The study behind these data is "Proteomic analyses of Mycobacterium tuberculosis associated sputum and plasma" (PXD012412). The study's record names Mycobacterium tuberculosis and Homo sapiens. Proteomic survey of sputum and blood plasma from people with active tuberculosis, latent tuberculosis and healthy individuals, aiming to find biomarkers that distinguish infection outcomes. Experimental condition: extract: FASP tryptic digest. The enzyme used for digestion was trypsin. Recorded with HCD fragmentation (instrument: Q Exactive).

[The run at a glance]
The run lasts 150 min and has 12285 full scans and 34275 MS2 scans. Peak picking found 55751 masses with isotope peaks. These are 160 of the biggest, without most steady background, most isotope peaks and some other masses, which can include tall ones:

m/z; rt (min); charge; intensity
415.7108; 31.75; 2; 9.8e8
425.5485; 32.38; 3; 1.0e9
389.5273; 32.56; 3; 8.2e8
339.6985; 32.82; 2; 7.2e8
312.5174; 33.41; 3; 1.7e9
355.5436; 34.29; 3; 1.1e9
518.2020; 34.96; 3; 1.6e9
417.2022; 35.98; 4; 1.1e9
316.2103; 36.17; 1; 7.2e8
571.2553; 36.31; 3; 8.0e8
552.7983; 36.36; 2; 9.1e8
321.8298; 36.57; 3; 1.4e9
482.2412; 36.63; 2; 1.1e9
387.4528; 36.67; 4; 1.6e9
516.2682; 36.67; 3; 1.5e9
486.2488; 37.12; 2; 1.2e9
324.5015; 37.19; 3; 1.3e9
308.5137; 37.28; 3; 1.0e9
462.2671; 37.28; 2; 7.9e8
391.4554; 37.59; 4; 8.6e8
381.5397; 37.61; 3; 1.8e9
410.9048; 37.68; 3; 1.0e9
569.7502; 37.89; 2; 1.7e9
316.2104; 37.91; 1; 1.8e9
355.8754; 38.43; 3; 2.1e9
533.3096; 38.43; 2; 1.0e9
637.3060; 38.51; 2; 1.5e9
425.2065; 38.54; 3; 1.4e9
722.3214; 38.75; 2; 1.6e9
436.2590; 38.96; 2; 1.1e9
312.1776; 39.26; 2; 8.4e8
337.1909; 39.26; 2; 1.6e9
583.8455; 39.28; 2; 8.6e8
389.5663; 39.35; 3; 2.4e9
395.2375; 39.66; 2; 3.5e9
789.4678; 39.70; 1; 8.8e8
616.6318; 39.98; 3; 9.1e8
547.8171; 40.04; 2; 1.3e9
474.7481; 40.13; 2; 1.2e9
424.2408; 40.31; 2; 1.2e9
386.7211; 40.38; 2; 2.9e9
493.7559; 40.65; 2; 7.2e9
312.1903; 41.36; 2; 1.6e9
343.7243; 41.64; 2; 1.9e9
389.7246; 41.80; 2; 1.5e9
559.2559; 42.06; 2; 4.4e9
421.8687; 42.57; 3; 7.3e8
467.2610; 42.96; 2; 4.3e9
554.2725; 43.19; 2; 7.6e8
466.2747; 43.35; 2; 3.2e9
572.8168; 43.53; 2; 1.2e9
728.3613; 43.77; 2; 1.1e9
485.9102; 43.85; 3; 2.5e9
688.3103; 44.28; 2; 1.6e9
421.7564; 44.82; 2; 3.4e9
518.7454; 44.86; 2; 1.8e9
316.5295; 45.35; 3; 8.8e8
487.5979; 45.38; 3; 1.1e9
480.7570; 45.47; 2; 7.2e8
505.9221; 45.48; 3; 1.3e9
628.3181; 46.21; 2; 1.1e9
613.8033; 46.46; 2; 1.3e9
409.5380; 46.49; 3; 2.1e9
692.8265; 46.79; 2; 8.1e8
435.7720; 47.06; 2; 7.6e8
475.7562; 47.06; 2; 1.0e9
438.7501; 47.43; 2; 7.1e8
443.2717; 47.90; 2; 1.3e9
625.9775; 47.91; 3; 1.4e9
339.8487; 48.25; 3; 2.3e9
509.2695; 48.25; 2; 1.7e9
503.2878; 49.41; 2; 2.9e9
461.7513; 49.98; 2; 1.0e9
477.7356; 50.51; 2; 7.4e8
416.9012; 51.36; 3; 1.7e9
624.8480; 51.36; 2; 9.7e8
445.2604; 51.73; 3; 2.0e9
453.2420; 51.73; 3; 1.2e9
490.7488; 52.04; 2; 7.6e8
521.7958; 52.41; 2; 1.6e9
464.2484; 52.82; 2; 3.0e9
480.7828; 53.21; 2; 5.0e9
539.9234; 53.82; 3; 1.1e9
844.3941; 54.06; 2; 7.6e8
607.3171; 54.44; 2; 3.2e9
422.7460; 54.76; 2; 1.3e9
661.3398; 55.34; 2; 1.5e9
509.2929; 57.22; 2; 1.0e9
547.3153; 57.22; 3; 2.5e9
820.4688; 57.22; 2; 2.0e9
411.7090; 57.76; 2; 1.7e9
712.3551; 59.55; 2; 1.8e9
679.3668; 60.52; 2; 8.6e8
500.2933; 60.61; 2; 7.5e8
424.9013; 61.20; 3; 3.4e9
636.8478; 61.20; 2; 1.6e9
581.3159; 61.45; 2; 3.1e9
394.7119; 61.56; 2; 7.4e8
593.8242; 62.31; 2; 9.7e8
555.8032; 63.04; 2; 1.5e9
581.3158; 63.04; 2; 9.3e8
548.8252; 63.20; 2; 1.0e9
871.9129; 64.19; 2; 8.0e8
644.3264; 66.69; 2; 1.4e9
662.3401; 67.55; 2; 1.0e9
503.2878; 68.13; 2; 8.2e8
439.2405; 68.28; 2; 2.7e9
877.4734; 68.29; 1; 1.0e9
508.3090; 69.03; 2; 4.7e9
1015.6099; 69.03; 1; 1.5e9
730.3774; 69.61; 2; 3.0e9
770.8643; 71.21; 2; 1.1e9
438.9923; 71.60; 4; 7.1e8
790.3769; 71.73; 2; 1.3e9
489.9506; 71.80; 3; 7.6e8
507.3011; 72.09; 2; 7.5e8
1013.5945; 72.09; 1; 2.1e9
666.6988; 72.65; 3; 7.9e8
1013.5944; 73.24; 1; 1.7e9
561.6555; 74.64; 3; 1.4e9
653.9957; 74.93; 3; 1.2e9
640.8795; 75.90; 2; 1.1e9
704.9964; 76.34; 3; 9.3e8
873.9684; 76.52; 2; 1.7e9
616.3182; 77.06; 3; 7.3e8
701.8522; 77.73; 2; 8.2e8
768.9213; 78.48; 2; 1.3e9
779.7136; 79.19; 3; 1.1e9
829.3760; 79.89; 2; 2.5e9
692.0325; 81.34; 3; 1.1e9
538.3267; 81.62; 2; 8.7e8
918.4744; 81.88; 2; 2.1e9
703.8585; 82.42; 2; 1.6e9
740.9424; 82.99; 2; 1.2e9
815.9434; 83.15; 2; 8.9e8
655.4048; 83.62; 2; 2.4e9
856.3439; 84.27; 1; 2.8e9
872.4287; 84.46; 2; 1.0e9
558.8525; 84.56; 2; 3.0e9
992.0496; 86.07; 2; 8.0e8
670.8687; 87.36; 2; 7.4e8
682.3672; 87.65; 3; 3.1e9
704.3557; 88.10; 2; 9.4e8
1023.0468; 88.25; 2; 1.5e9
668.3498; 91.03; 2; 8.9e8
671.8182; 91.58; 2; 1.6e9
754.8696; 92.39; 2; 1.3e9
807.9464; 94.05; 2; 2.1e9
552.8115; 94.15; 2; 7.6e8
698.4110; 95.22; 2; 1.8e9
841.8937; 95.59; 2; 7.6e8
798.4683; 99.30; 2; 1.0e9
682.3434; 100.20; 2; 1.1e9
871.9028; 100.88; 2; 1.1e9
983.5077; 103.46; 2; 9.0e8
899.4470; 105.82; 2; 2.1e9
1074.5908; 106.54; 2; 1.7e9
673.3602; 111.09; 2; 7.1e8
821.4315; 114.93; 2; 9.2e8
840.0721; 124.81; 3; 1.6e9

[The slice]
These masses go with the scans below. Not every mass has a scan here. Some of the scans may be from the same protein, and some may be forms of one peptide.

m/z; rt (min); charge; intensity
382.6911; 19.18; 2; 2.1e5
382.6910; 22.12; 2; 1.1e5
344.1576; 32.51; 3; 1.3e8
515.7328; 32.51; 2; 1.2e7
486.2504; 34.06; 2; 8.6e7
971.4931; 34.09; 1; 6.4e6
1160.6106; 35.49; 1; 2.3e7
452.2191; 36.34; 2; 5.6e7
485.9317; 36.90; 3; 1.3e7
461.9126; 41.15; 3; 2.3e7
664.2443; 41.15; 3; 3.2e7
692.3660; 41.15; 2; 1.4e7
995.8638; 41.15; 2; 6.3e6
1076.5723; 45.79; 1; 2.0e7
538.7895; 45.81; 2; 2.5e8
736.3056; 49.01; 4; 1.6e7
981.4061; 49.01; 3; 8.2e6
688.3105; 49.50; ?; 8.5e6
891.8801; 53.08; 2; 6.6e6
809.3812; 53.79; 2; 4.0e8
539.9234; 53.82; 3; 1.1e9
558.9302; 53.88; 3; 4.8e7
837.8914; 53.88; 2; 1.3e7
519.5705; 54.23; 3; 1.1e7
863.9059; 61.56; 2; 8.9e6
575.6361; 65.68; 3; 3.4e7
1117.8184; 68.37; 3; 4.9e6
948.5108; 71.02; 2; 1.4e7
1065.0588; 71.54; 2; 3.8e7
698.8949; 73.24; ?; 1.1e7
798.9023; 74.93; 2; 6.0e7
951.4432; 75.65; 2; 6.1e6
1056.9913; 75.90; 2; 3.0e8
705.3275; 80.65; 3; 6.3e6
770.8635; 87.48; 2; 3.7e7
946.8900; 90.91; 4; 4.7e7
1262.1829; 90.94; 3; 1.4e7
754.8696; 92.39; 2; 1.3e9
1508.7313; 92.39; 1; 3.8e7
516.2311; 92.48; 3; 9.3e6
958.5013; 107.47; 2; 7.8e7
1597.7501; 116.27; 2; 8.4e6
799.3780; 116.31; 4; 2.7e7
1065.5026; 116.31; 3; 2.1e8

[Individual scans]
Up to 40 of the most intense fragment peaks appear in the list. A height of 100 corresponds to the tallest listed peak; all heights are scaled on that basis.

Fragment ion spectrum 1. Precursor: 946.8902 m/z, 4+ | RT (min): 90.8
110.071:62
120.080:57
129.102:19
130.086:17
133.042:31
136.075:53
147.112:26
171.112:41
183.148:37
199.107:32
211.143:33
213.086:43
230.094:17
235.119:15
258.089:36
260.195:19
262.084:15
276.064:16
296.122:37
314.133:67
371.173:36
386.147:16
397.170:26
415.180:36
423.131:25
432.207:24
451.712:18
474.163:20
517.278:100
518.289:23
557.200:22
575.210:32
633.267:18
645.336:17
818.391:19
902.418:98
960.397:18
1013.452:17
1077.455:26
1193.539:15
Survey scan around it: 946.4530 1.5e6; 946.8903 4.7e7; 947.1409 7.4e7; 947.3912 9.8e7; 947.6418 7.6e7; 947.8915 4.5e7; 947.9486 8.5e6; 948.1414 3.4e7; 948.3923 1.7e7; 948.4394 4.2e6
Leading candidate: TPDTC(cam)PLFC(cam)DFYNPHGGC(cam)EWHYQPC(cam)GAPC(cam)LK (prob. 90%)
Protein: Mucin-5B (MUC5B, Q9HC84)
Interpreted peaks: 147.112 y1, 260.195 y2, 517.278 y4, 645.336 y6, 902.418 y8, 451.712 y8(2+), 1193.539 y10, 960.397 y16(2+), 1077.455 y18(2+), 199.107 b2, 314.133 b3, 415.180 b4, 575.210 b5, 129.102 y1-H2O, 130.086 y1-NH3, 1013.452 y9-NH3, 296.122 b3-H2O, 397.170 b4-H2O, 557.200 b5-H2O, 171.112 a2, 183.148 PL-CO internal, 211.143 PL internal, 213.086 PD internal, 230.094 C(cam)P-CO internal, 235.119 PH internal, 258.089 C(cam)P internal, 262.084 TC(cam) internal, 276.064 C(cam)D internal, 371.173 C(cam)PL internal, 386.147 QPC(cam) internal, 423.131 FC(cam)D internal, 474.163 PDTC(cam) internal, 633.267 PLFC(cam)D internal, 110.071 imm H, 120.080 imm F, 133.042 imm C(cam), 136.075 imm Y

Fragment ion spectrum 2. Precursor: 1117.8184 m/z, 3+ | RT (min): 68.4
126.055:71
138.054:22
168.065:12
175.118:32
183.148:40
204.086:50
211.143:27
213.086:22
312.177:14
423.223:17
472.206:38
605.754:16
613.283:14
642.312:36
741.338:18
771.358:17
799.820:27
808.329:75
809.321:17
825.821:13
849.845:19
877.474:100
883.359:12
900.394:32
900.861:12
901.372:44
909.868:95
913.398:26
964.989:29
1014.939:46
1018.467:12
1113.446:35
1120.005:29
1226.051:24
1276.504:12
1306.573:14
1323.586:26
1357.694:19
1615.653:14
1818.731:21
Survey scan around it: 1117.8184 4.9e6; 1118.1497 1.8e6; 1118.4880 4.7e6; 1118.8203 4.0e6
Leading candidate: LDGPTEQC(cam)PDPLPLPAGN(hexnac)C(cam)TDEEGIC(cam)HR (prob. 85%)
Protein: Mucin-5B (MUC5B, Q9HC84)
Interpreted peaks: 175.118 y1, 312.177 y2, 472.206 y3, 642.312 y5, 771.358 y6, 900.394 y7, 1276.504 y10, 825.821 y12(2+), 1818.731 y14, 909.868 y14(2+), 1014.939 y16(2+), 1120.005 y18(2+), 1226.051 y20(2+), 613.283 b6, 741.338 b7, 901.372 b8, 1113.446 b10, 1323.586 b12, 900.861 y14-H2O(2+), 883.359 b8-H2O, 183.148 PL-CO internal, 211.143 PL internal, 213.086 PD internal, 423.223 PDPL internal

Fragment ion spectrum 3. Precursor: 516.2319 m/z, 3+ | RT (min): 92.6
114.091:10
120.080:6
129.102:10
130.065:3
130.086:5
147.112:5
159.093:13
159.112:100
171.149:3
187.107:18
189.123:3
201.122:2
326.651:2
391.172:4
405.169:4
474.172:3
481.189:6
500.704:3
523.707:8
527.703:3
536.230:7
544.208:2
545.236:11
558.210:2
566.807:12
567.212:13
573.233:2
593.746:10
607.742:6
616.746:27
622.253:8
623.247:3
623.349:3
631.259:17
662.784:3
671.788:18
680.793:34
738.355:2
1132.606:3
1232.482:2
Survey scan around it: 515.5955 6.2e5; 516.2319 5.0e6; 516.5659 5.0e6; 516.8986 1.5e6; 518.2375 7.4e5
Leading candidate: SVVGDALEFGNSWK plus a calcium ion in place of two protons (+37.947 Da), site not determined (prob. 40%)
Protein: Mucin-5B (MUC5B, Q9HC84), if the peptide is right
Interpreted peaks: 147.112 y1, 738.355 y6, 545.236 y9(2+), 631.259 y11(2+), 680.793 y12(2+), 187.107 b2, 129.102 y1-H2O, 130.086 y1-NH3, 536.230 y9-H2O(2+), 593.746 y10-H2O(2+), 622.253 y11-H2O(2+), 671.788 y12-H2O(2+), 159.112 a2, 120.080 imm F, 159.093 imm W

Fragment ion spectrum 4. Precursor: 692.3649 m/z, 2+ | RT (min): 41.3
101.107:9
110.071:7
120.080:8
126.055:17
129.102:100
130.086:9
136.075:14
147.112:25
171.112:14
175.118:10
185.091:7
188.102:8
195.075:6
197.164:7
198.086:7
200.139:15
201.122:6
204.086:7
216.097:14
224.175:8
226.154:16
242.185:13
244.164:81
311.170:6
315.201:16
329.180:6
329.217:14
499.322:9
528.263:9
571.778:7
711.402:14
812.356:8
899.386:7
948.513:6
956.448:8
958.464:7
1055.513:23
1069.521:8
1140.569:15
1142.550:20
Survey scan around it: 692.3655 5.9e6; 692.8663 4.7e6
Leading candidate: KLSPSC(cam)PDALAPK (prob. 99%)
Protein: Mucin-5B (MUC5B, Q9HC84) (or a close relative)
Interpreted peaks: 147.112 y1, 244.164 y2, 315.201 y3, 499.322 y5, 711.402 y7, 958.464 y9, 1055.513 y10, 528.263 y10(2+), 1142.550 y11, 571.778 y11(2+), 242.185 b2, 329.217 b3, 956.448 b9, 1140.569 b11, 129.102 y1-H2O, 130.086 y1-NH3, 226.154 y2-H2O, 224.175 b2-H2O, 101.107 a1, 185.091 SP internal, 201.122 LS internal

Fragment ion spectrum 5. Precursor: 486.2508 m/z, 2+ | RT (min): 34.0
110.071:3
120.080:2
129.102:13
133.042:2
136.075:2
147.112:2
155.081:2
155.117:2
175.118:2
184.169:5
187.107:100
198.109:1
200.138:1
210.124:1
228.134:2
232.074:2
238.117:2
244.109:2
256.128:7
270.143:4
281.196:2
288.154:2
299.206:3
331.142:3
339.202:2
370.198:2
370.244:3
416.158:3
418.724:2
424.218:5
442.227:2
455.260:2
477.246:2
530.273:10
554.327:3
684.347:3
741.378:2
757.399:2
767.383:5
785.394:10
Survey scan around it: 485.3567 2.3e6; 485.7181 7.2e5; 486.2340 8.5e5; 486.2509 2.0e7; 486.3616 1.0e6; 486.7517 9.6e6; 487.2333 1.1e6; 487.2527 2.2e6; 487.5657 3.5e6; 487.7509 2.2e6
Leading candidate: KAVAC(cam)PGTPA (prob. 99%)
Protein: Mucin-5B (MUC5B, Q9HC84)
Interpreted peaks: 187.107 y2, 288.154 y3, 442.227 y5, 200.138 b2, 299.206 b3, 370.244 b4, 530.273 b5, 684.347 b7, 785.394 b8, 270.143 y3-H2O, 424.218 y5-H2O, 281.196 b3-H2O, 767.383 b8-H2O, 757.399 a8, 477.246 p-H2O(2+), 155.081 PG internal, 232.074 AC(cam) internal, 238.117 PGT-H2O internal, 256.128 PGT internal, 331.142 VAC(cam) internal, 416.158 C(cam)PGT internal, 133.042 imm C(cam)

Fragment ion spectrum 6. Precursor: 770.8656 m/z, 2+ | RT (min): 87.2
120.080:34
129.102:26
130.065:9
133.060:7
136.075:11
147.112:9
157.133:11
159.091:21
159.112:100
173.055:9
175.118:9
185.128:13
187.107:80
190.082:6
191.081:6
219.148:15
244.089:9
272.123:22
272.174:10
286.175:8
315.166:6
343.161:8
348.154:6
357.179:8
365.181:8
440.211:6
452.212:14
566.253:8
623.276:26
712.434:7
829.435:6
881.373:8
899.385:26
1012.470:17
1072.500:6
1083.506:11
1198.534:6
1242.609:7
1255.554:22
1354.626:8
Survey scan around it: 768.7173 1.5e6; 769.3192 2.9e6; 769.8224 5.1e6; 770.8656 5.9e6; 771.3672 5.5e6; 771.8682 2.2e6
Leading candidate: SVVGDALEFGNSW(diox)K (prob. 90%)
Protein: Mucin-5B (MUC5B, Q9HC84)
Interpreted peaks: 147.112 y1, 365.181 y2, 452.212 y3, 566.253 y4, 623.276 y5, 899.385 y7, 1012.470 y8, 1083.506 y9, 1198.534 y10, 1255.554 y11, 1354.626 y12, 187.107 b2, 286.175 b3, 129.102 y1-H2O, 348.154 y2-NH3, 881.373 y7-H2O, 440.211 b5-H2O, 1072.500 b11-NH3, 159.112 a2, 157.133 AL-CO internal, 173.055 GD internal, 185.128 AL internal, 272.123 VGD internal, 343.161 VGDA internal, 120.080 imm F, 159.091 imm W

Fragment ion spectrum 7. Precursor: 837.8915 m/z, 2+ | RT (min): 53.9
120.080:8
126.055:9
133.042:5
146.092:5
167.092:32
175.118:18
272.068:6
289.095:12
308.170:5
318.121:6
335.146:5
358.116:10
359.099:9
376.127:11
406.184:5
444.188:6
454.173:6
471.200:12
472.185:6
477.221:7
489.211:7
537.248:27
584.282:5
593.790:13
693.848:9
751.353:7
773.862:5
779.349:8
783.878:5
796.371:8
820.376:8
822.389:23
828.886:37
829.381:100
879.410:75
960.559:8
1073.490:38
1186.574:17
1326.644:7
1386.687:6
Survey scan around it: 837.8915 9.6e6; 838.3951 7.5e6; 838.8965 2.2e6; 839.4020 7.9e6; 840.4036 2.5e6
Leading candidate: QC(cam)SILH(cam)GPTFAAC(cam)R (prob. 90%)
Protein: Mucin-5B (MUC5B, Q9HC84)
Interpreted peaks: 175.118 y1, 335.146 y2, 406.184 y3, 477.221 y4, 822.389 y7, 879.410 y8, 1073.490 y9, 537.248 y9(2+), 1186.574 y10, 593.790 y10(2+), 1386.687 y12, 693.848 y12(2+), 773.862 y13(2+), 289.095 b2, 376.127 b3, 489.211 b4, 796.371 b6, 318.121 y2-NH3, 272.068 b2-NH3, 358.116 b3-H2O, 359.099 b3-NH3, 471.200 b4-H2O, 472.185 b4-NH3, 584.282 b5-H2O, 779.349 b6-NH3, 828.886 p-H2O(2+), 829.381 p-NH3(2+), 308.170 LH(cam) internal, 120.080 imm F, 133.042 imm C(cam)

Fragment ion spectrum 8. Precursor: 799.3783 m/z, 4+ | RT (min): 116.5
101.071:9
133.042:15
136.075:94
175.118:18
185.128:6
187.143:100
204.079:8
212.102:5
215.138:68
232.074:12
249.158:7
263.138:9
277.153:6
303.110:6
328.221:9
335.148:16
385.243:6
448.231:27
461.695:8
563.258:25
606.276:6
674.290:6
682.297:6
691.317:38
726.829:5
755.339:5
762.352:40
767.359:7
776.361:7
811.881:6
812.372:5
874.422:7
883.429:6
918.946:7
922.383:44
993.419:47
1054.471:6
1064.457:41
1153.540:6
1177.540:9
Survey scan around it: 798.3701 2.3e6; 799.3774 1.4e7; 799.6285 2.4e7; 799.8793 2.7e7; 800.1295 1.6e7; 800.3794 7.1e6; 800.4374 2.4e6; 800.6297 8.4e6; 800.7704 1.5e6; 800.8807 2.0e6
Leading candidate: TLLGPAFAEC(cam)HALVDSTAYLAAC(cam)AQDLC(cam)R (prob. 90%)
Protein: Mucin-5B (MUC5B, Q9HC84)
Interpreted peaks: 175.118 y1, 335.148 y2, 448.231 y3, 563.258 y4, 691.317 y5, 762.352 y6, 922.383 y7, 461.695 y7(2+), 993.419 y8, 1064.457 y9, 1177.540 y10, 215.138 b2, 328.221 b3, 385.243 b4, 674.290 y5-NH3, 883.429 b17-H2O(2+), 918.946 b18-H2O(2+), 187.143 a2, 185.128 AL internal, 204.079 AC(cam)-CO internal, 232.074 AC(cam) internal, 249.158 YL-CO internal, 277.153 YL internal, 303.110 AAC(cam) internal, 101.071 imm Q, 133.042 imm C(cam), 136.075 imm Y

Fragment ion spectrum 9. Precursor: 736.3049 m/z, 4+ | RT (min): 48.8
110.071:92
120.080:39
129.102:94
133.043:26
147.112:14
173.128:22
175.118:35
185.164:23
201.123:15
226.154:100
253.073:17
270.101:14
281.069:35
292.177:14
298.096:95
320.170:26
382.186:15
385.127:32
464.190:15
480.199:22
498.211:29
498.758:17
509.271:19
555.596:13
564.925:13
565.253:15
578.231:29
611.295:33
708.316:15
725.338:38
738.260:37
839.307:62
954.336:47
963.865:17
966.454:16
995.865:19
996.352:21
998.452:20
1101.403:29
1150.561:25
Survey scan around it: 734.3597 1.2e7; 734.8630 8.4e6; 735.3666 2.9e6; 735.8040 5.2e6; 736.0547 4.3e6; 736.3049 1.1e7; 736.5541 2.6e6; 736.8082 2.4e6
Leading candidate: C(cam)HSIINPKPFHSNC(cam)M(ox)FDTC(cam)NC(cam)ER selected as M+2 (prob. 90%)
Protein: Mucin-5B (MUC5B, Q9HC84)
Interpreted peaks: 175.118 y1, 464.190 y3, 578.231 y4, 738.260 y5, 839.307 y6, 954.336 y7, 1101.403 y8, 995.865 y15(2+), 298.096 b2, 385.127 b3, 498.211 b4, 611.295 b5, 725.338 b6, 564.925 b14(3+), 963.865 y15-CH4SO(2+), 480.199 b4-H2O, 708.316 b6-NH3, 133.043 a1, 270.101 a2, 173.128 SI-CO internal, 201.123 SI internal, 226.154 PK internal, 382.186 PFH internal, 110.071 imm H, 120.080 imm F

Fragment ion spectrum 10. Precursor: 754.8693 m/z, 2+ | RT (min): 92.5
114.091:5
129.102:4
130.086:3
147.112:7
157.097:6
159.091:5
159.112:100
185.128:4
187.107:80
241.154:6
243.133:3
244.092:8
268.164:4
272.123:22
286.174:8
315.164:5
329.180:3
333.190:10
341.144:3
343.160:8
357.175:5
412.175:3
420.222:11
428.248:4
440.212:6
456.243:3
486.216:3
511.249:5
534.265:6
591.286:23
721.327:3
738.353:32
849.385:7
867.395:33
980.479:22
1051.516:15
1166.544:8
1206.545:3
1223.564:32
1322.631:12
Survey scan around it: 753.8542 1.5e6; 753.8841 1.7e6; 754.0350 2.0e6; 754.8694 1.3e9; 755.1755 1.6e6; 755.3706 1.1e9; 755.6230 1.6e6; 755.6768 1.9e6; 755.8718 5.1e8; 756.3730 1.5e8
Compared with scan 6, the neutral mass is about 31.99 Da lighter. Recurring here: scan 6's b2, b3 and y1. Shifted by that mass: scan 6's y2 to 333.190, y3 to 420.222, y4 to 534.265, y5 to 591.286, y7 to 867.395.
Leading candidate: SVVGDALEFGNSWK (prob. 99%)
Protein: Mucin-5B (MUC5B, Q9HC84)
Interpreted peaks: 147.112 y1, 333.190 y2, 420.222 y3, 534.265 y4, 591.286 y5, 738.353 y6, 867.395 y7, 980.479 y8, 1051.516 y9, 1166.544 y10, 1223.564 y11, 1322.631 y12, 187.107 b2, 286.174 b3, 129.102 y1-H2O, 130.086 y1-NH3, 721.327 y6-NH3, 849.385 y7-H2O, 1206.545 y11-NH3, 268.164 b3-H2O, 440.212 b5-H2O, 511.249 b6-H2O, 159.112 a2, 157.097 VG internal, 185.128 AL internal, 243.133 LE internal, 244.092 GDA internal, 272.123 VGD internal, 343.160 VGDA internal, 357.175 GDAL internal, 159.091 imm W

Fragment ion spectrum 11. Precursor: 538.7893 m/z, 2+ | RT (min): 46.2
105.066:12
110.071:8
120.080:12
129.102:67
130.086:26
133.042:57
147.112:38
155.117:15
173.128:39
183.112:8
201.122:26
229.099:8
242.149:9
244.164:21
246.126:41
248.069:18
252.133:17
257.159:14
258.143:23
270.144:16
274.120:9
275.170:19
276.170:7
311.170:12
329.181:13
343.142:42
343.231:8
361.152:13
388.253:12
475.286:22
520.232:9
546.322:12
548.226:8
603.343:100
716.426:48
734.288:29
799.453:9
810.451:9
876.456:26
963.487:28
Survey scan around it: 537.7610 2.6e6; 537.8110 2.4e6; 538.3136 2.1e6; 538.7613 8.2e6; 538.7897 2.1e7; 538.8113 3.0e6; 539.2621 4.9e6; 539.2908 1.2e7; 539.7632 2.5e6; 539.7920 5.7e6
Leading candidate: LSC(cam)LGASLQK (prob. 99%)
Protein: Mucin-5B (MUC5B, Q9HC84)
Interpreted peaks: 147.112 y1, 275.170 y2, 388.253 y3, 475.286 y4, 546.322 y5, 603.343 y6, 716.426 y7, 876.456 y8, 963.487 y9, 201.122 b2, 361.152 b3, 129.102 y1-H2O, 130.086 y1-NH3, 257.159 y2-H2O, 258.143 y2-NH3, 183.112 b2-H2O, 343.142 b3-H2O, 173.128 a2, 242.149 LQ internal, 246.126 C(cam)L-CO internal, 248.069 SC(cam) internal, 274.120 C(cam)L internal, 311.170 SLQ-H2O internal, 329.181 SLQ internal, 133.042 imm C(cam)

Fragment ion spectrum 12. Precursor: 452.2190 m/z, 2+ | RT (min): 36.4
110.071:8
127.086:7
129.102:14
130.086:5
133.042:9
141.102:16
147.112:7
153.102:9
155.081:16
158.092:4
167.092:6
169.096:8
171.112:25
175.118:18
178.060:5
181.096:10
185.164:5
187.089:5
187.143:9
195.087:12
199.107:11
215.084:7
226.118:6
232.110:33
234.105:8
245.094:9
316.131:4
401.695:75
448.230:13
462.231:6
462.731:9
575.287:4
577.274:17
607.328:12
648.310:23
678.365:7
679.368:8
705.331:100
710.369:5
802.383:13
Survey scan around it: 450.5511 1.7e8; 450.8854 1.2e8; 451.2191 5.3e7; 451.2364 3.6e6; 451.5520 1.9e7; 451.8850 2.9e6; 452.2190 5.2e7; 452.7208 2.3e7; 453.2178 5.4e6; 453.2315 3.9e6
Leading candidate: TPGAEC(cam)LR (prob. 99%)
Protein: Mucin-5B (MUC5B, Q9HC84)
Interpreted peaks: 175.118 y1, 448.230 y3, 577.274 y4, 648.310 y5, 705.331 y6, 802.383 y7, 401.695 y7(2+), 199.107 b2, 158.092 y1-NH3, 181.096 b2-H2O, 171.112 a2, 127.086 PG-CO internal, 155.081 PG internal, 226.118 PGA internal, 133.042 imm C(cam)

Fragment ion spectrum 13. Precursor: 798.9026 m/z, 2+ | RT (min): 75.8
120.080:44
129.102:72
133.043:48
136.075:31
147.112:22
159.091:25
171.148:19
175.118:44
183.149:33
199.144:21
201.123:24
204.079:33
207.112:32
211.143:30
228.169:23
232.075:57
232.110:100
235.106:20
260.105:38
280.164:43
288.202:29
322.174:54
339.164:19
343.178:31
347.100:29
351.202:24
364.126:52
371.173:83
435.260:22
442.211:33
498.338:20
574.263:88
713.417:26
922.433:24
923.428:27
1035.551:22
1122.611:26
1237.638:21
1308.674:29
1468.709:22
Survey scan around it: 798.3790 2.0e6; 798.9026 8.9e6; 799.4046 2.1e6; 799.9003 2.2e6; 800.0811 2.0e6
Leading candidate: KC(cam)ADSSFTVLAELR (prob. 90%)
Protein: Mucin-5B (MUC5B, Q9HC84)
Interpreted peaks: 175.118 y1, 288.202 y2, 1122.611 y10, 1237.638 y11, 1308.674 y12, 1468.709 y13, 120.080 imm F, 133.043 imm C(cam)

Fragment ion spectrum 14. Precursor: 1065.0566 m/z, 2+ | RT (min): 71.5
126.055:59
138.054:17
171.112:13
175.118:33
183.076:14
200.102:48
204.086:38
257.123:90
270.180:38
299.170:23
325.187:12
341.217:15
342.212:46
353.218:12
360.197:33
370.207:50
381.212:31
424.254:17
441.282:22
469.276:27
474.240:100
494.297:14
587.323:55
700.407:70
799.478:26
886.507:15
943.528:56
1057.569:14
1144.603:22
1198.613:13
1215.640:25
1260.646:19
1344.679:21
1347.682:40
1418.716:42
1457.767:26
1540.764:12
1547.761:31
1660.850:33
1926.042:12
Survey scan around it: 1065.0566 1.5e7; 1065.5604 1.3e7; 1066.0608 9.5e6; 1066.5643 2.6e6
Leading candidate: AQGLVLEASN(hexnac)GSVLINGQR (prob. 75%); AQGLVLEAS(hexnac)NGSVLINGQR (prob. 15%)
The fragments leave the site open.
Protein: Mucin-5B (MUC5B, Q9HC84)
Interpreted peaks (top candidate): 175.118 y1, 360.197 y3, 474.240 y4, 587.323 y5, 700.407 y6, 799.478 y7, 886.507 y8, 943.528 y9, 1260.646 y10, 1347.682 y11, 1418.716 y12, 1547.761 y13, 1660.850 y14, 200.102 b2, 257.123 b3, 370.207 b4, 469.276 b5, 183.076 b2-NH3, 342.212 a4, 441.282 a5, 171.112 GL internal, 270.180 GLV internal, 299.170 QGL internal, 341.217 LIN internal

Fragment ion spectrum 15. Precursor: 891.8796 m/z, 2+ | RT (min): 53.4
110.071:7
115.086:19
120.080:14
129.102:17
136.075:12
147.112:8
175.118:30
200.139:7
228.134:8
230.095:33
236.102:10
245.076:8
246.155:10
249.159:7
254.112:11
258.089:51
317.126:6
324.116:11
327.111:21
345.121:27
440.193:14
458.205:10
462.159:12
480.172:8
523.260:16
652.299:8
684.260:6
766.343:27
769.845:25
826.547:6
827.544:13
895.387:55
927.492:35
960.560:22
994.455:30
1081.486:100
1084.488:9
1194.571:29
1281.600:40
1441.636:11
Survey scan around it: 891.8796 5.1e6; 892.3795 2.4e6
Leading candidate: EDPC(cam)SLSVENENYAR (prob. 99%)
Protein: Mucin-5B (MUC5B, Q9HC84)
Interpreted peaks: 175.118 y1, 246.155 y2, 523.260 y4, 652.299 y5, 766.343 y6, 895.387 y7, 994.455 y8, 1081.486 y9, 1194.571 y10, 1281.600 y11, 1441.636 y12, 769.845 y13(2+), 245.076 b2, 324.116 b3-H2O, 684.260 b6-H2O, 230.095 PC(cam)-CO internal, 258.089 PC(cam) internal, 327.111 PC(cam)S-H2O internal, 345.121 PC(cam)S internal, 458.205 PC(cam)SL internal, 136.075 imm Y

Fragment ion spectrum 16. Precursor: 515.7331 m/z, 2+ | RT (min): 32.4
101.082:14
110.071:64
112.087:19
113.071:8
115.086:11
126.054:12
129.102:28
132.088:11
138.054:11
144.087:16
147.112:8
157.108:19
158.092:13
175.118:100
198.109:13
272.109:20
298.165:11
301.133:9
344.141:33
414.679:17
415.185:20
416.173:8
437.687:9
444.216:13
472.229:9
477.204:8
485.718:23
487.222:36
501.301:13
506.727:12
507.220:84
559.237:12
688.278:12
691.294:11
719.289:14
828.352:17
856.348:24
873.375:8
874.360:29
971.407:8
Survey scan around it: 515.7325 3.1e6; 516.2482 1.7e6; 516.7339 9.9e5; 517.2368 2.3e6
Leading candidate: RWEC(cam)SHR (prob. 99%)
Protein: Mucin-5B (MUC5B, Q9HC84)
Interpreted peaks: 175.118 y1, 559.237 y4, 688.278 y5, 874.360 y6, 437.687 y6(2+), 472.229 b3, 719.289 b5, 856.348 b6, 157.108 y1-H2O, 158.092 y1-NH3, 691.294 a5, 828.352 a6, 506.727 p-H2O(2+), 507.220 p-NH3(2+), 110.071 imm H, 112.087 imm R-NH3

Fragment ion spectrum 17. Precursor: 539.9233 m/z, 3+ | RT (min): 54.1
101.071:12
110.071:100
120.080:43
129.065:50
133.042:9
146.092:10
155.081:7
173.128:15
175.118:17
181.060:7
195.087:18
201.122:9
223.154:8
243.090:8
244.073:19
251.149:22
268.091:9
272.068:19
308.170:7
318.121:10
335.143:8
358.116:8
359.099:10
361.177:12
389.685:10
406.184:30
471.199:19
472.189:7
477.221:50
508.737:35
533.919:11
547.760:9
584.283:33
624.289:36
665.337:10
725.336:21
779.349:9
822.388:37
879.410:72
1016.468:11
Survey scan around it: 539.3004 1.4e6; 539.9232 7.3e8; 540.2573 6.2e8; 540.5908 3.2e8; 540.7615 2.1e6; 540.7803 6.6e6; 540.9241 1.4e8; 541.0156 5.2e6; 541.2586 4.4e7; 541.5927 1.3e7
Compared with scan 7, the neutral mass is about 57.02 Da lighter. The peaks in common include scan 7's y1, y3, y4, y7 and y8. Moved by the same mass, divided by the ion's charge: that scan's y9 to 1016.468, y9(2+) to 508.737, y12(2+) to 665.337.
Leading candidate: QC(cam)SILHGPTFAAC(cam)R (prob. 99%)
Protein: Mucin-5B (MUC5B, Q9HC84)
Interpreted peaks: 175.118 y1, 406.184 y3, 477.221 y4, 624.289 y5, 725.336 y6, 822.388 y7, 879.410 y8, 1016.468 y9, 508.737 y9(2+), 665.337 y12(2+), 318.121 y2-NH3, 272.068 b2-NH3, 358.116 b3-H2O, 359.099 b3-NH3, 471.199 b4-H2O, 472.189 b4-NH3, 584.283 b5-H2O, 361.177 b6-H2O(2+), 779.349 b7-NH3, 389.685 b7-H2O(2+), 101.071 a1, 533.919 p-H2O(3+), 155.081 GP internal, 173.128 SI-CO internal, 195.087 HG internal, 201.122 SI internal, 223.154 LH-CO internal, 251.149 LH internal, 308.170 LHG internal, 110.071 imm H, 120.080 imm F, 133.042 imm C(cam)

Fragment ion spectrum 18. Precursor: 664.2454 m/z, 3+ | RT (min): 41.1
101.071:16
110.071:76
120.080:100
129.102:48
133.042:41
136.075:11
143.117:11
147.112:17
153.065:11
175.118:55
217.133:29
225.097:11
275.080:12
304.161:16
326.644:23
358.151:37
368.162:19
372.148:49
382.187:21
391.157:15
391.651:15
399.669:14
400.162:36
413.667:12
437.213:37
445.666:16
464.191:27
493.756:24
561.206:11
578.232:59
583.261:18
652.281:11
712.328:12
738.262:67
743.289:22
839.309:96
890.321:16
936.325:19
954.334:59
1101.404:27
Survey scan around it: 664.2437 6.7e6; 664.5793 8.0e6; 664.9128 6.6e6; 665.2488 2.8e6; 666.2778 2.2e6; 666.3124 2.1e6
Leading candidate: PFHSNC(cam)M(ox)FDTC(cam)NC(cam)ER (prob. 99%)
Protein: Mucin-5B (MUC5B, Q9HC84)
Interpreted peaks: 175.118 y1, 304.161 y2, 464.191 y3, 578.232 y4, 738.262 y5, 839.309 y6, 954.334 y7, 1101.404 y8, 382.187 b3, 583.261 b5, 743.289 b6, 372.148 b6(2+), 890.321 b7, 445.666 b7(2+), 561.206 y4-NH3, 936.325 y7-H2O, 217.133 a2, 225.097 HS internal, 275.080 NC(cam) internal, 110.071 imm H, 120.080 imm F, 133.042 imm C(cam)

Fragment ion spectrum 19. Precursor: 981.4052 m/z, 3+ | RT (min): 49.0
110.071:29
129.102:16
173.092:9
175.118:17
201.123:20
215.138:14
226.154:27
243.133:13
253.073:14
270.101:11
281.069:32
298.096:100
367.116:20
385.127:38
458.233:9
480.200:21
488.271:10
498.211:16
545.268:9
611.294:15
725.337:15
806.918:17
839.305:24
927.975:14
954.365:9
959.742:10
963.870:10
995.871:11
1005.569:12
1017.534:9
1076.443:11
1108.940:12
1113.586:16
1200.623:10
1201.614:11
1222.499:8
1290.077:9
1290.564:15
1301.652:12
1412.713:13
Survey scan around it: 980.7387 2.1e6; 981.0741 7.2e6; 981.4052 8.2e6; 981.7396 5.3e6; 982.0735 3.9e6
Leading candidate: C(cam)HSIINPKPFHSNC(cam)M(ox)FDTC(cam)NC(cam)ER selected as M+2 (prob. 85%)
Protein: Mucin-5B (MUC5B, Q9HC84)
Interpreted peaks: 175.118 y1, 839.305 y6, 995.871 y15(2+), 298.096 b2, 385.127 b3, 498.211 b4, 611.294 b5, 725.337 b6, 963.870 y15-CH4SO(2+), 367.116 b3-H2O, 480.200 b4-H2O, 270.101 a2, 201.123 SI internal, 226.154 PK internal, 110.071 imm H

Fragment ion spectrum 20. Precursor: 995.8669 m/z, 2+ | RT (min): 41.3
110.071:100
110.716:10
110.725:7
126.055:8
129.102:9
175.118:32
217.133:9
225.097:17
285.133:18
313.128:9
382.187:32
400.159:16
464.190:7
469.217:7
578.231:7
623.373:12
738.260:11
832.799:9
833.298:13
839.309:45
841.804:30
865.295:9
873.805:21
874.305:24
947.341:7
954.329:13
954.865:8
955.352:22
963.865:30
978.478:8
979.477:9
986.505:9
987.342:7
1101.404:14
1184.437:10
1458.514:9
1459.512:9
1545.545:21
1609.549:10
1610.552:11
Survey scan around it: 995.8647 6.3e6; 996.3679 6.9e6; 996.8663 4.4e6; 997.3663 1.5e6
Same neutral mass as scan 18, at another charge and at about the same time. The peaks in common include scan 18's b3, y1, y3, y4, y5, y6, y7 and y8.
Leading candidate: PFHSNC(cam)M(ox)FDTC(cam)NC(cam)ER (prob. 99%)
Protein: Mucin-5B (MUC5B, Q9HC84)
Interpreted peaks: 175.118 y1, 464.190 y3, 578.231 y4, 738.260 y5, 839.309 y6, 954.329 y7, 1101.404 y8, 1609.549 y12, 873.805 y13(2+), 947.341 y14(2+), 382.187 b3, 469.217 b4, 1184.437 y9-CH4SO, 1458.514 y11-CH4SO, 1545.545 y12-CH4SO, 841.804 y13-CH4SO(2+), 865.295 y13-NH3(2+), 217.133 a2, 963.865 p-CH4SO(2+), 987.342 p-NH3(2+), 225.097 HS internal, 285.133 FH internal, 110.071 imm H, 874.305 y13(2+) iso1, 1459.512 y11-CH4SO iso1, 1610.552 y12 iso1

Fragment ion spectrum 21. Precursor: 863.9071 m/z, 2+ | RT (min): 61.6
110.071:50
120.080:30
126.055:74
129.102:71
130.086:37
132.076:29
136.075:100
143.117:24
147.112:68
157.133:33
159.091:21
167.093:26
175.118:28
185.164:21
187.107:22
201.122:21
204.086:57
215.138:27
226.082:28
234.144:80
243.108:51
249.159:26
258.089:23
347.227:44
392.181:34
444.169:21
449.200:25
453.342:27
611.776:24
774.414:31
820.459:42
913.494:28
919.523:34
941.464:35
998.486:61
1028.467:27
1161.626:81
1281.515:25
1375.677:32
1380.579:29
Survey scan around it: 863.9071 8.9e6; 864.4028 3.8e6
Leading candidate: LYDLH(cam)GDC(cam)SYVLSK (prob. 70%)
Protein: Mucin-5B (MUC5B, Q9HC84), if the peptide is right
Interpreted peaks: 147.112 y1, 234.144 y2, 347.227 y3, 1028.467 y9, 611.776 y10(2+), 392.181 b3, 1281.515 b10, 1380.579 b11, 129.102 y1-H2O, 130.086 y1-NH3, 249.159 a2, 110.071 imm H, 136.075 imm Y

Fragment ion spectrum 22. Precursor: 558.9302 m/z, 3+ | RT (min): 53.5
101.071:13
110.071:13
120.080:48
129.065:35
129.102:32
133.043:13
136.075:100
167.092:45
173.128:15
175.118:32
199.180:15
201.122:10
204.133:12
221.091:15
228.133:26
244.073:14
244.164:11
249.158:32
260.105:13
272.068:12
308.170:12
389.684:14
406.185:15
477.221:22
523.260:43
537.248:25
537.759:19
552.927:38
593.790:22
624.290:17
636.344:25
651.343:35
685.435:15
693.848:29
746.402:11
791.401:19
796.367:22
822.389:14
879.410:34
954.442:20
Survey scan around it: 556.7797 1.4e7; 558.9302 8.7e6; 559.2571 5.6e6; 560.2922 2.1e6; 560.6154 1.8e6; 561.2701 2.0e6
The same neutral mass as scan 7, at another charge and at about the same time. The peaks in common include that scan's y1, y3, y4, y7, y8, y9(2+), y10(2+) and y12(2+).
Leading candidate: QC(cam)SILH(cam)GPTFAAC(cam)R (prob. 90%)
Protein: Mucin-5B (MUC5B, Q9HC84)
Interpreted peaks: 175.118 y1, 406.185 y3, 477.221 y4, 624.290 y5, 822.389 y7, 879.410 y8, 537.248 y9(2+), 593.790 y10(2+), 693.848 y12(2+), 796.367 b6, 272.068 b2-NH3, 389.684 b6-H2O(2+), 101.071 a1, 552.927 p-H2O(3+), 110.071 imm H, 120.080 imm F, 133.043 imm C(cam)

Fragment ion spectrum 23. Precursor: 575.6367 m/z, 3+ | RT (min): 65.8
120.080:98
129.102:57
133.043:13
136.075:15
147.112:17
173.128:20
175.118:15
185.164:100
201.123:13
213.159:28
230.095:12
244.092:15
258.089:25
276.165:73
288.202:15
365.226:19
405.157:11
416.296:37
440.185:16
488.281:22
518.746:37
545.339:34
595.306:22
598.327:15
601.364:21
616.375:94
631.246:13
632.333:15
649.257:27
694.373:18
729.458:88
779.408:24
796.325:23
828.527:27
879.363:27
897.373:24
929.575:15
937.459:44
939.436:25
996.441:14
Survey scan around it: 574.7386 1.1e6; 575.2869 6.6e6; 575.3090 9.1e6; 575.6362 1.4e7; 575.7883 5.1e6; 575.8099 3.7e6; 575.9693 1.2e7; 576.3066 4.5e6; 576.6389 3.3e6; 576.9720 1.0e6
Leading candidate: KC(cam)ADSSFTVLAELRK (prob. 99%)
Protein: Mucin-5B (MUC5B, Q9HC84)
Interpreted peaks: 147.112 y1, 416.296 y3, 545.339 y4, 616.375 y5, 729.458 y6, 828.527 y7, 929.575 y8, 649.257 b6, 796.325 b7, 897.373 b8, 996.441 b9, 129.102 y1-H2O, 631.246 b6-H2O, 879.363 b8-H2O, 440.185 b8-H2O(2+), 173.128 TV-CO internal, 185.164 VL-CO internal, 201.123 TV internal, 213.159 VL internal, 120.080 imm F, 133.043 imm C(cam)

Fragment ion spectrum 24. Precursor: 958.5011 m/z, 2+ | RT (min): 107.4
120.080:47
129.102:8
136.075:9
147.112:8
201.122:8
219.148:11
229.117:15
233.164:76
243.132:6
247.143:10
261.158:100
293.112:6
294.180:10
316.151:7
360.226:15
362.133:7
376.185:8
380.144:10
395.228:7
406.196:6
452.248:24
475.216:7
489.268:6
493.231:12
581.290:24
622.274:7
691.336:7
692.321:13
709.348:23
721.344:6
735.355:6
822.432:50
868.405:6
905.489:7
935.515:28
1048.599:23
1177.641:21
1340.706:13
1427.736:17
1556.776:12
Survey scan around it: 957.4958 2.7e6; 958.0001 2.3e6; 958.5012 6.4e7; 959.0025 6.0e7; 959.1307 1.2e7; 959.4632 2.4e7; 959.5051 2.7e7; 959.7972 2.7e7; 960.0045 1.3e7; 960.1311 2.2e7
Leading candidate: LFVESYELILQEGTFK (prob. 99%)
Protein: Mucin-5B (MUC5B, Q9HC84)
Interpreted peaks: 147.112 y1, 294.180 y2, 395.228 y3, 452.248 y4, 581.290 y5, 709.348 y6, 822.432 y7, 935.515 y8, 1048.599 y9, 1177.641 y10, 1340.706 y11, 1427.736 y12, 1556.776 y13, 261.158 b2, 360.226 b3, 489.268 b4, 868.405 b7, 129.102 y1-H2O, 691.336 y6-H2O, 692.321 y6-NH3, 233.164 a2, 201.122 VE-CO internal, 219.148 FV-CO internal, 229.117 VE internal, 243.132 EL internal, 247.143 FV internal, 293.112 YE internal, 316.151 VES internal, 362.133 ESY-H2O internal, 376.185 FVE internal, 380.144 ESY internal, 406.196 YEL internal, 120.080 imm F, 136.075 imm Y

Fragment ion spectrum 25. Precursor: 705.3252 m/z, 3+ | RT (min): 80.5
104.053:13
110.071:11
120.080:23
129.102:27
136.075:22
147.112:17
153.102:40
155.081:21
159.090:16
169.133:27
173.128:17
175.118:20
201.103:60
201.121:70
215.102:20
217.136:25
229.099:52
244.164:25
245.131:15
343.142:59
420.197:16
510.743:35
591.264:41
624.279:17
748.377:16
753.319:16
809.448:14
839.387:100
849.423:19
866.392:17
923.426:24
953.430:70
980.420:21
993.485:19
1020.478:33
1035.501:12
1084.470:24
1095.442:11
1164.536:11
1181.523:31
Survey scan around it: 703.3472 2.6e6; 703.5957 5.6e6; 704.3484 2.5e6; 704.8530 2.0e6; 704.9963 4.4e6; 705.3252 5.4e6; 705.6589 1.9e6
Leading candidate: NPSGHC(cam)LVDLPGLEGC(cam)YPK selected as M+1 (prob. 40%); N(deam)PSGHC(cam)LVDLPGLEGC(cam)YPK (prob. 25%)
A deamidated peptide is hard to tell from a heavier isotope of the unmodified one.
Protein: Mucin-5B (MUC5B, Q9HC84), if the peptide is right
Interpreted peaks (top candidate): 147.112 y1, 244.164 y2, 624.279 y5, 753.319 y6, 923.426 y8, 1020.478 y9, 510.743 y9(2+), 980.420 b9, 129.102 y1-H2O, 110.071 imm H, 136.075 imm Y

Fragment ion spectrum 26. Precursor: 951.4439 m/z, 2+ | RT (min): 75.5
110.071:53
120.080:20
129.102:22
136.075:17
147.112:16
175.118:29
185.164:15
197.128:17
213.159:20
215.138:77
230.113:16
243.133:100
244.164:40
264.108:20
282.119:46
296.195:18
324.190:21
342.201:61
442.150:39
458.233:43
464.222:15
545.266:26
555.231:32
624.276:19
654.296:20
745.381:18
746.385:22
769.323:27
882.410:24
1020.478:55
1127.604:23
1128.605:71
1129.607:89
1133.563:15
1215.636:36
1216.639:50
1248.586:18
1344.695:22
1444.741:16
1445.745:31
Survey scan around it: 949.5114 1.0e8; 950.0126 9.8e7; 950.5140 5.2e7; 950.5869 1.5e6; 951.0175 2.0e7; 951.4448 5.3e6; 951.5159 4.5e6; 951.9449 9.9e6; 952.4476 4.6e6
Leading candidate: SGHC(cam)LVDLPGLEGC(cam)YPK (prob. 99%)
Protein: Mucin-5B (MUC5B, Q9HC84)
Interpreted peaks: 147.112 y1, 244.164 y2, 624.276 y5, 1020.478 y9, 1133.563 y10, 1248.586 y11, 282.119 b3, 442.150 b4, 555.231 b5, 654.296 b6, 769.323 b7, 882.410 b8, 129.102 y1-H2O, 264.108 b3-H2O, 110.071 imm H, 136.075 imm Y

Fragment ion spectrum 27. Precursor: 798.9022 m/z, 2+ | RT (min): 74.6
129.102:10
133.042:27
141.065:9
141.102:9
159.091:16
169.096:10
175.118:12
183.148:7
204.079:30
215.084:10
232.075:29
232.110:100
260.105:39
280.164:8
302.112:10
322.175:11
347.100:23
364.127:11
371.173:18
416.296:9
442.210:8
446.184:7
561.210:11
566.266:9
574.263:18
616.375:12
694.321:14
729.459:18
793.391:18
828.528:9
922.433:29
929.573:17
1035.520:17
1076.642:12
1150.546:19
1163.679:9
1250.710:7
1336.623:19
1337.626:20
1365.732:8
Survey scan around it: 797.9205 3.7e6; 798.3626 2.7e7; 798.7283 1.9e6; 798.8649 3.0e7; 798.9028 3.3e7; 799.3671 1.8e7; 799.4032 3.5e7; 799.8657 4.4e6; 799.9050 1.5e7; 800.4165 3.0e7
Compared with scan 23, this peptide measures about 128.10 Da lighter. Recurring here: that scan's y3, y5, y6, y7 and y8.
Leading candidate: C(cam)ADSSFTVLAELRK (prob. 99%)
Protein: Mucin-5B (MUC5B, Q9HC84)
Interpreted peaks: 416.296 y3, 616.375 y5, 729.459 y6, 828.528 y7, 929.573 y8, 1076.642 y9, 1163.679 y10, 1250.710 y11, 1365.732 y12, 232.075 b2, 347.100 b3, 129.102 y1-H2O, 133.042 a1, 204.079 a2
Likely also present: C(cam)VWDIEVQNNYR (2+, m/z 798.36): 175.118 y1, 260.105 b2, 446.184 b3, 561.210 b4, 566.266 y4, 694.321 y5, 793.391 y6, 922.433 y7, 1035.520 y8, 1150.546 y9, 1336.623 y10

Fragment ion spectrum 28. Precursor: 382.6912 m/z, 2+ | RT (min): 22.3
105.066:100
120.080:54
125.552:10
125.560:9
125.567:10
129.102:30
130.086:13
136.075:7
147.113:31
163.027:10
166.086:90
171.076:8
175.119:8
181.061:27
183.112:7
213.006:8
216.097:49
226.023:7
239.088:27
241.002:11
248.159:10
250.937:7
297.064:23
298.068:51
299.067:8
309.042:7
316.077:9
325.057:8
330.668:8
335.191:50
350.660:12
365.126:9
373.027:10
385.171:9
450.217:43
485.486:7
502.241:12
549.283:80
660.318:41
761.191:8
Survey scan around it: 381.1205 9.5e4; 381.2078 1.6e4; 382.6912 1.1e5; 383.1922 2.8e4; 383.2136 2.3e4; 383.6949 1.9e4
Leading candidate: SQVDSTK (prob. 99%)
Protein: Mucin-5B (MUC5B, Q9HC84)
Interpreted peaks: 147.113 y1, 248.159 y2, 335.191 y3, 450.217 y4, 549.283 y5, 216.097 b2, 129.102 y1-H2O, 130.086 y1-NH3, 660.318 y6-NH3

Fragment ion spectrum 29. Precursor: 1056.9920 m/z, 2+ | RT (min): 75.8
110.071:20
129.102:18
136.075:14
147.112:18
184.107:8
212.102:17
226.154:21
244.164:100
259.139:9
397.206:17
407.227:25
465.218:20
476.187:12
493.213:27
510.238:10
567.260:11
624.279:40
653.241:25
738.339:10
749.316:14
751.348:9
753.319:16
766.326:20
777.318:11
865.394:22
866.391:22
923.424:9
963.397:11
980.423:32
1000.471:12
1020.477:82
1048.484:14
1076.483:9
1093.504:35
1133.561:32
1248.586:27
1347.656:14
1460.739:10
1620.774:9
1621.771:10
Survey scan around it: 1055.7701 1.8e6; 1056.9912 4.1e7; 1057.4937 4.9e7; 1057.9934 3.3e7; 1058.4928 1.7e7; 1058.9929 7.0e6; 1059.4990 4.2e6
Relative to scan 26, this peptide measures about 211.10 Da heavier. Shared peaks include scan 26's y1, y2, y5, y9, y10 and y11. Moved by the same mass: that scan's b3 to 493.213 (b5 here), b4 to 653.241 (b6 here), b5 to 766.326 (b7 here), b6 to 865.394 (b8 here), b7 to 980.423 (b9 here).
Leading candidate: NPSGHC(cam)LVDLPGLEGC(cam)YPK (prob. 99%)
Protein: Mucin-5B (MUC5B, Q9HC84)
Interpreted peaks: 147.112 y1, 244.164 y2, 407.227 y3, 567.260 y4, 624.279 y5, 753.319 y6, 923.424 y8, 1020.477 y9, 1133.561 y10, 1248.586 y11, 1347.656 y12, 1460.739 y13, 1620.774 y14, 212.102 b2, 493.213 b5, 653.241 b6, 766.326 b7, 865.394 b8, 980.423 b9, 1093.504 b10, 129.102 y1-H2O, 226.154 y2-H2O, 476.187 b5-NH3, 963.397 b9-NH3, 1076.483 b10-NH3, 184.107 a2, 465.218 a5, 1048.484 p-NH3(2+), 397.206 PGLE internal, 110.071 imm H, 136.075 imm Y, 866.391 b8 iso1, 1621.771 y14 iso1

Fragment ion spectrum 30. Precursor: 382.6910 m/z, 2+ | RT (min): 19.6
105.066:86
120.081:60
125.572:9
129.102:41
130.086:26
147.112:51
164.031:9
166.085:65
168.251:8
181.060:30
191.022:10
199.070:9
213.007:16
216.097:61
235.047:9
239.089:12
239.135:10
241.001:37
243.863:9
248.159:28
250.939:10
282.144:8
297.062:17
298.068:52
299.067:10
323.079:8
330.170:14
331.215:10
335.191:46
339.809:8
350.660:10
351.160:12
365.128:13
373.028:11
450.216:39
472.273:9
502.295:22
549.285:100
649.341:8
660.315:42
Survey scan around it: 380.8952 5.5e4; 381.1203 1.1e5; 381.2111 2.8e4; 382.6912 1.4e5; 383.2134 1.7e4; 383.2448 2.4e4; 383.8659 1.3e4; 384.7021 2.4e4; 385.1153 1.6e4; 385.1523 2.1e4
Same precursor as scan 28, but 3 min earlier. Shared peaks include scan 28's b2, y1, y2, y3, y4 and y5.
Leading candidate: SQVDSTK (prob. 99%)
Protein: Mucin-5B (MUC5B, Q9HC84)
Interpreted peaks: 147.112 y1, 248.159 y2, 335.191 y3, 450.216 y4, 549.285 y5, 216.097 b2, 129.102 y1-H2O, 130.086 y1-NH3, 660.315 y6-NH3, 330.170 y6-H2O(2+), 199.070 b2-NH3

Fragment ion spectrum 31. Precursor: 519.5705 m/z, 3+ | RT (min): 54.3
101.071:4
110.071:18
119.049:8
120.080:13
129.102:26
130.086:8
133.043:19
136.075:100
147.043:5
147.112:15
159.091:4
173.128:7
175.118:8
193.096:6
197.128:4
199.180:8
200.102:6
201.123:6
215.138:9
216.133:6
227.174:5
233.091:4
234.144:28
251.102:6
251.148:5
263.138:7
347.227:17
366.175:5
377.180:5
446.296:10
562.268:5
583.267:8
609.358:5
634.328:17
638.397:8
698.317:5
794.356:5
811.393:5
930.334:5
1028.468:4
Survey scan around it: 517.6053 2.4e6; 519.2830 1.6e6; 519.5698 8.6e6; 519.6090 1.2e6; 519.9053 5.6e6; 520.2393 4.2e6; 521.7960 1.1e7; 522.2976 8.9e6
Leading candidate: YDLHGDC(cam)SYVLSK (prob. 99%)
Protein: Mucin-5B (MUC5B, Q9HC84)
Interpreted peaks: 147.112 y1, 234.144 y2, 347.227 y3, 446.296 y4, 609.358 y5, 1028.468 y9, 583.267 y10(2+), 129.102 y1-H2O, 130.086 y1-NH3, 216.133 y2-H2O, 215.138 y4-NH3(2+), 930.334 b8-H2O, 251.102 a2, 173.128 LS-CO internal, 201.123 LS internal, 251.148 LH internal, 263.138 YV internal, 366.175 DLH internal, 110.071 imm H, 133.043 imm C(cam), 136.075 imm Y

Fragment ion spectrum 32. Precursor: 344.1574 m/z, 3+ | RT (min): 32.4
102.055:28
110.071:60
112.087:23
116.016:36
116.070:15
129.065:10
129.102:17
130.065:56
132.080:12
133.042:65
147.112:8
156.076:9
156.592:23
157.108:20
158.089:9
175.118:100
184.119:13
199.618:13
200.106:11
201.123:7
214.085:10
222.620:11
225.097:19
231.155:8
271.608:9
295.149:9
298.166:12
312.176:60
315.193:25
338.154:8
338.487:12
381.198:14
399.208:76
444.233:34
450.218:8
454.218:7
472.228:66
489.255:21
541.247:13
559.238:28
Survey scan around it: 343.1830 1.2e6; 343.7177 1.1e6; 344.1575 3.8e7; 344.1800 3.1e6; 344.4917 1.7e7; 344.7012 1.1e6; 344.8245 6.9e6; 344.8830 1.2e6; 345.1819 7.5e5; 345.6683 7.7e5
The same neutral mass as scan 16, in a different charge state and at about the same time. Recurring here: that scan's b3, y1 and y4.
Leading candidate: RWEC(cam)SHR (prob. 98%)
Protein: Mucin-5B (MUC5B, Q9HC84)
Interpreted peaks: 175.118 y1, 312.176 y2, 156.592 y2(2+), 399.208 y3, 200.106 y3(2+), 559.238 y4, 472.228 b3, 157.108 y1-H2O, 158.089 y1-NH3, 295.149 y2-NH3, 381.198 y3-H2O, 271.608 y4-NH3(2+), 454.218 b3-H2O, 315.193 a2, 444.233 a3, 338.154 p-H2O(3+), 225.097 SH internal, 102.055 imm E, 110.071 imm H, 112.087 imm R-NH3, 133.042 imm C(cam)

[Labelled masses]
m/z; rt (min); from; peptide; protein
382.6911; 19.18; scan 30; SQVDSTK; MUC5B
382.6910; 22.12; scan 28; SQVDSTK; MUC5B
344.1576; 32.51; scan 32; RWEC(cam)SHR; MUC5B
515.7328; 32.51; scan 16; RWEC(cam)SHR; MUC5B
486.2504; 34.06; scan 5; KAVAC(cam)PGTPA; MUC5B
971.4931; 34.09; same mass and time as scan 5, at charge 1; KAVAC(cam)PGTPA; MUC5B
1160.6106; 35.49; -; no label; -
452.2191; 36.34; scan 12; TPGAEC(cam)LR; MUC5B
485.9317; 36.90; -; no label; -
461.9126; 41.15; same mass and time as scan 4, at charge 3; KLSPSC(cam)PDALAPK; MUC5B (or a close relative)
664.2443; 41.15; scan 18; PFHSNC(cam)M(ox)FDTC(cam)NC(cam)ER; MUC5B
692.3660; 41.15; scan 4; KLSPSC(cam)PDALAPK; MUC5B (or a close relative)
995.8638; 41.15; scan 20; PFHSNC(cam)M(ox)FDTC(cam)NC(cam)ER; MUC5B
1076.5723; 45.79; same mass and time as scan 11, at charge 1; LSC(cam)LGASLQK; MUC5B
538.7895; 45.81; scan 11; LSC(cam)LGASLQK; MUC5B
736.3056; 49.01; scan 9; C(cam)HSIINPKPFHSNC(cam)M(ox)FDTC(cam)NC(cam)ER selected as M+2; MUC5B
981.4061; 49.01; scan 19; C(cam)HSIINPKPFHSNC(cam)M(ox)FDTC(cam)NC(cam)ER selected as M+2; MUC5B
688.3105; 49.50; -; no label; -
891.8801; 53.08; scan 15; EDPC(cam)SLSVENENYAR; MUC5B
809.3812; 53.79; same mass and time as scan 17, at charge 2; QC(cam)SILHGPTFAAC(cam)R; MUC5B
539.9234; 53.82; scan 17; QC(cam)SILHGPTFAAC(cam)R; MUC5B
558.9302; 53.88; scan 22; QC(cam)SILH(cam)GPTFAAC(cam)R; MUC5B
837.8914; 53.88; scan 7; QC(cam)SILH(cam)GPTFAAC(cam)R; MUC5B
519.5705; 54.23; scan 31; YDLHGDC(cam)SYVLSK; MUC5B
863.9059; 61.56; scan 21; LYDLH(cam)GDC(cam)SYVLSK (uncertain); MUC5B, if the peptide is right
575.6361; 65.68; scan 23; KC(cam)ADSSFTVLAELRK; MUC5B
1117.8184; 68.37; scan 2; LDGPTEQC(cam)PDPLPLPAGN(hexnac)C(cam)TDEEGIC(cam)HR; MUC5B
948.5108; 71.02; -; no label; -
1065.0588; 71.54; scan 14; AQGLVLEASN(hexnac)GSVLINGQR (site uncertain); MUC5B
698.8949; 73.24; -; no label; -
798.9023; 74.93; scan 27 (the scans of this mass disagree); C(cam)ADSSFTVLAELRK; MUC5B
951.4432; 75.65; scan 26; SGHC(cam)LVDLPGLEGC(cam)YPK; MUC5B
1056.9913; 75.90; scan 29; NPSGHC(cam)LVDLPGLEGC(cam)YPK; MUC5B
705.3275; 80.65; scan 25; NPSGHC(cam)LVDLPGLEGC(cam)YPK selected as M+1 (only a guess); MUC5B, if the peptide is right
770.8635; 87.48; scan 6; SVVGDALEFGNSW(diox)K; MUC5B
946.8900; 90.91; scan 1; TPDTC(cam)PLFC(cam)DFYNPHGGC(cam)EWHYQPC(cam)GAPC(cam)LK; MUC5B
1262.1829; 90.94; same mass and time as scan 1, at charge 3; TPDTC(cam)PLFC(cam)DFYNPHGGC(cam)EWHYQPC(cam)GAPC(cam)LK; MUC5B
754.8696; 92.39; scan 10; SVVGDALEFGNSWK; MUC5B
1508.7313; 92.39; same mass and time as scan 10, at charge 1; SVVGDALEFGNSWK; MUC5B
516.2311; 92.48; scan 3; SVVGDALEFGNSWK with a calcium ion in place of two protons (+37.947 Da) (unlocalised) (only a guess); MUC5B, if the peptide is right
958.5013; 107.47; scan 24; LFVESYELILQEGTFK; MUC5B
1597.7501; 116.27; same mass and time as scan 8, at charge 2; TLLGPAFAEC(cam)HALVDSTAYLAAC(cam)AQDLC(cam)R; MUC5B
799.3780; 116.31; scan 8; TLLGPAFAEC(cam)HALVDSTAYLAAC(cam)AQDLC(cam)R; MUC5B
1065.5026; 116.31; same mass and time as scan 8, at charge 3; TLLGPAFAEC(cam)HALVDSTAYLAAC(cam)AQDLC(cam)R; MUC5B

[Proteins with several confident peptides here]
- Scans 1, 2, 4, 5, 6, 7, 8, 9, 10, 11, 12, 13, 14, 15, 16, 17, 18, 19, 20, 22, 23, 24, 26, 27, 28, 29, 30, 31 and 32: 22 peptides of Mucin-5B (MUC5B, Q9HC84). These scans cover residues 136-154, 237-293, 441-468, 605-619, 635-657, 781-790, 810-817, 883-889, 957-972, 1043-1068, 1084-1104, 1147-1177, 1181-1199 and 1298-1307 of its 5762 residues. 1 of the peptides could also come from a close relative. Scans 3, 21 and 25 may belong here too.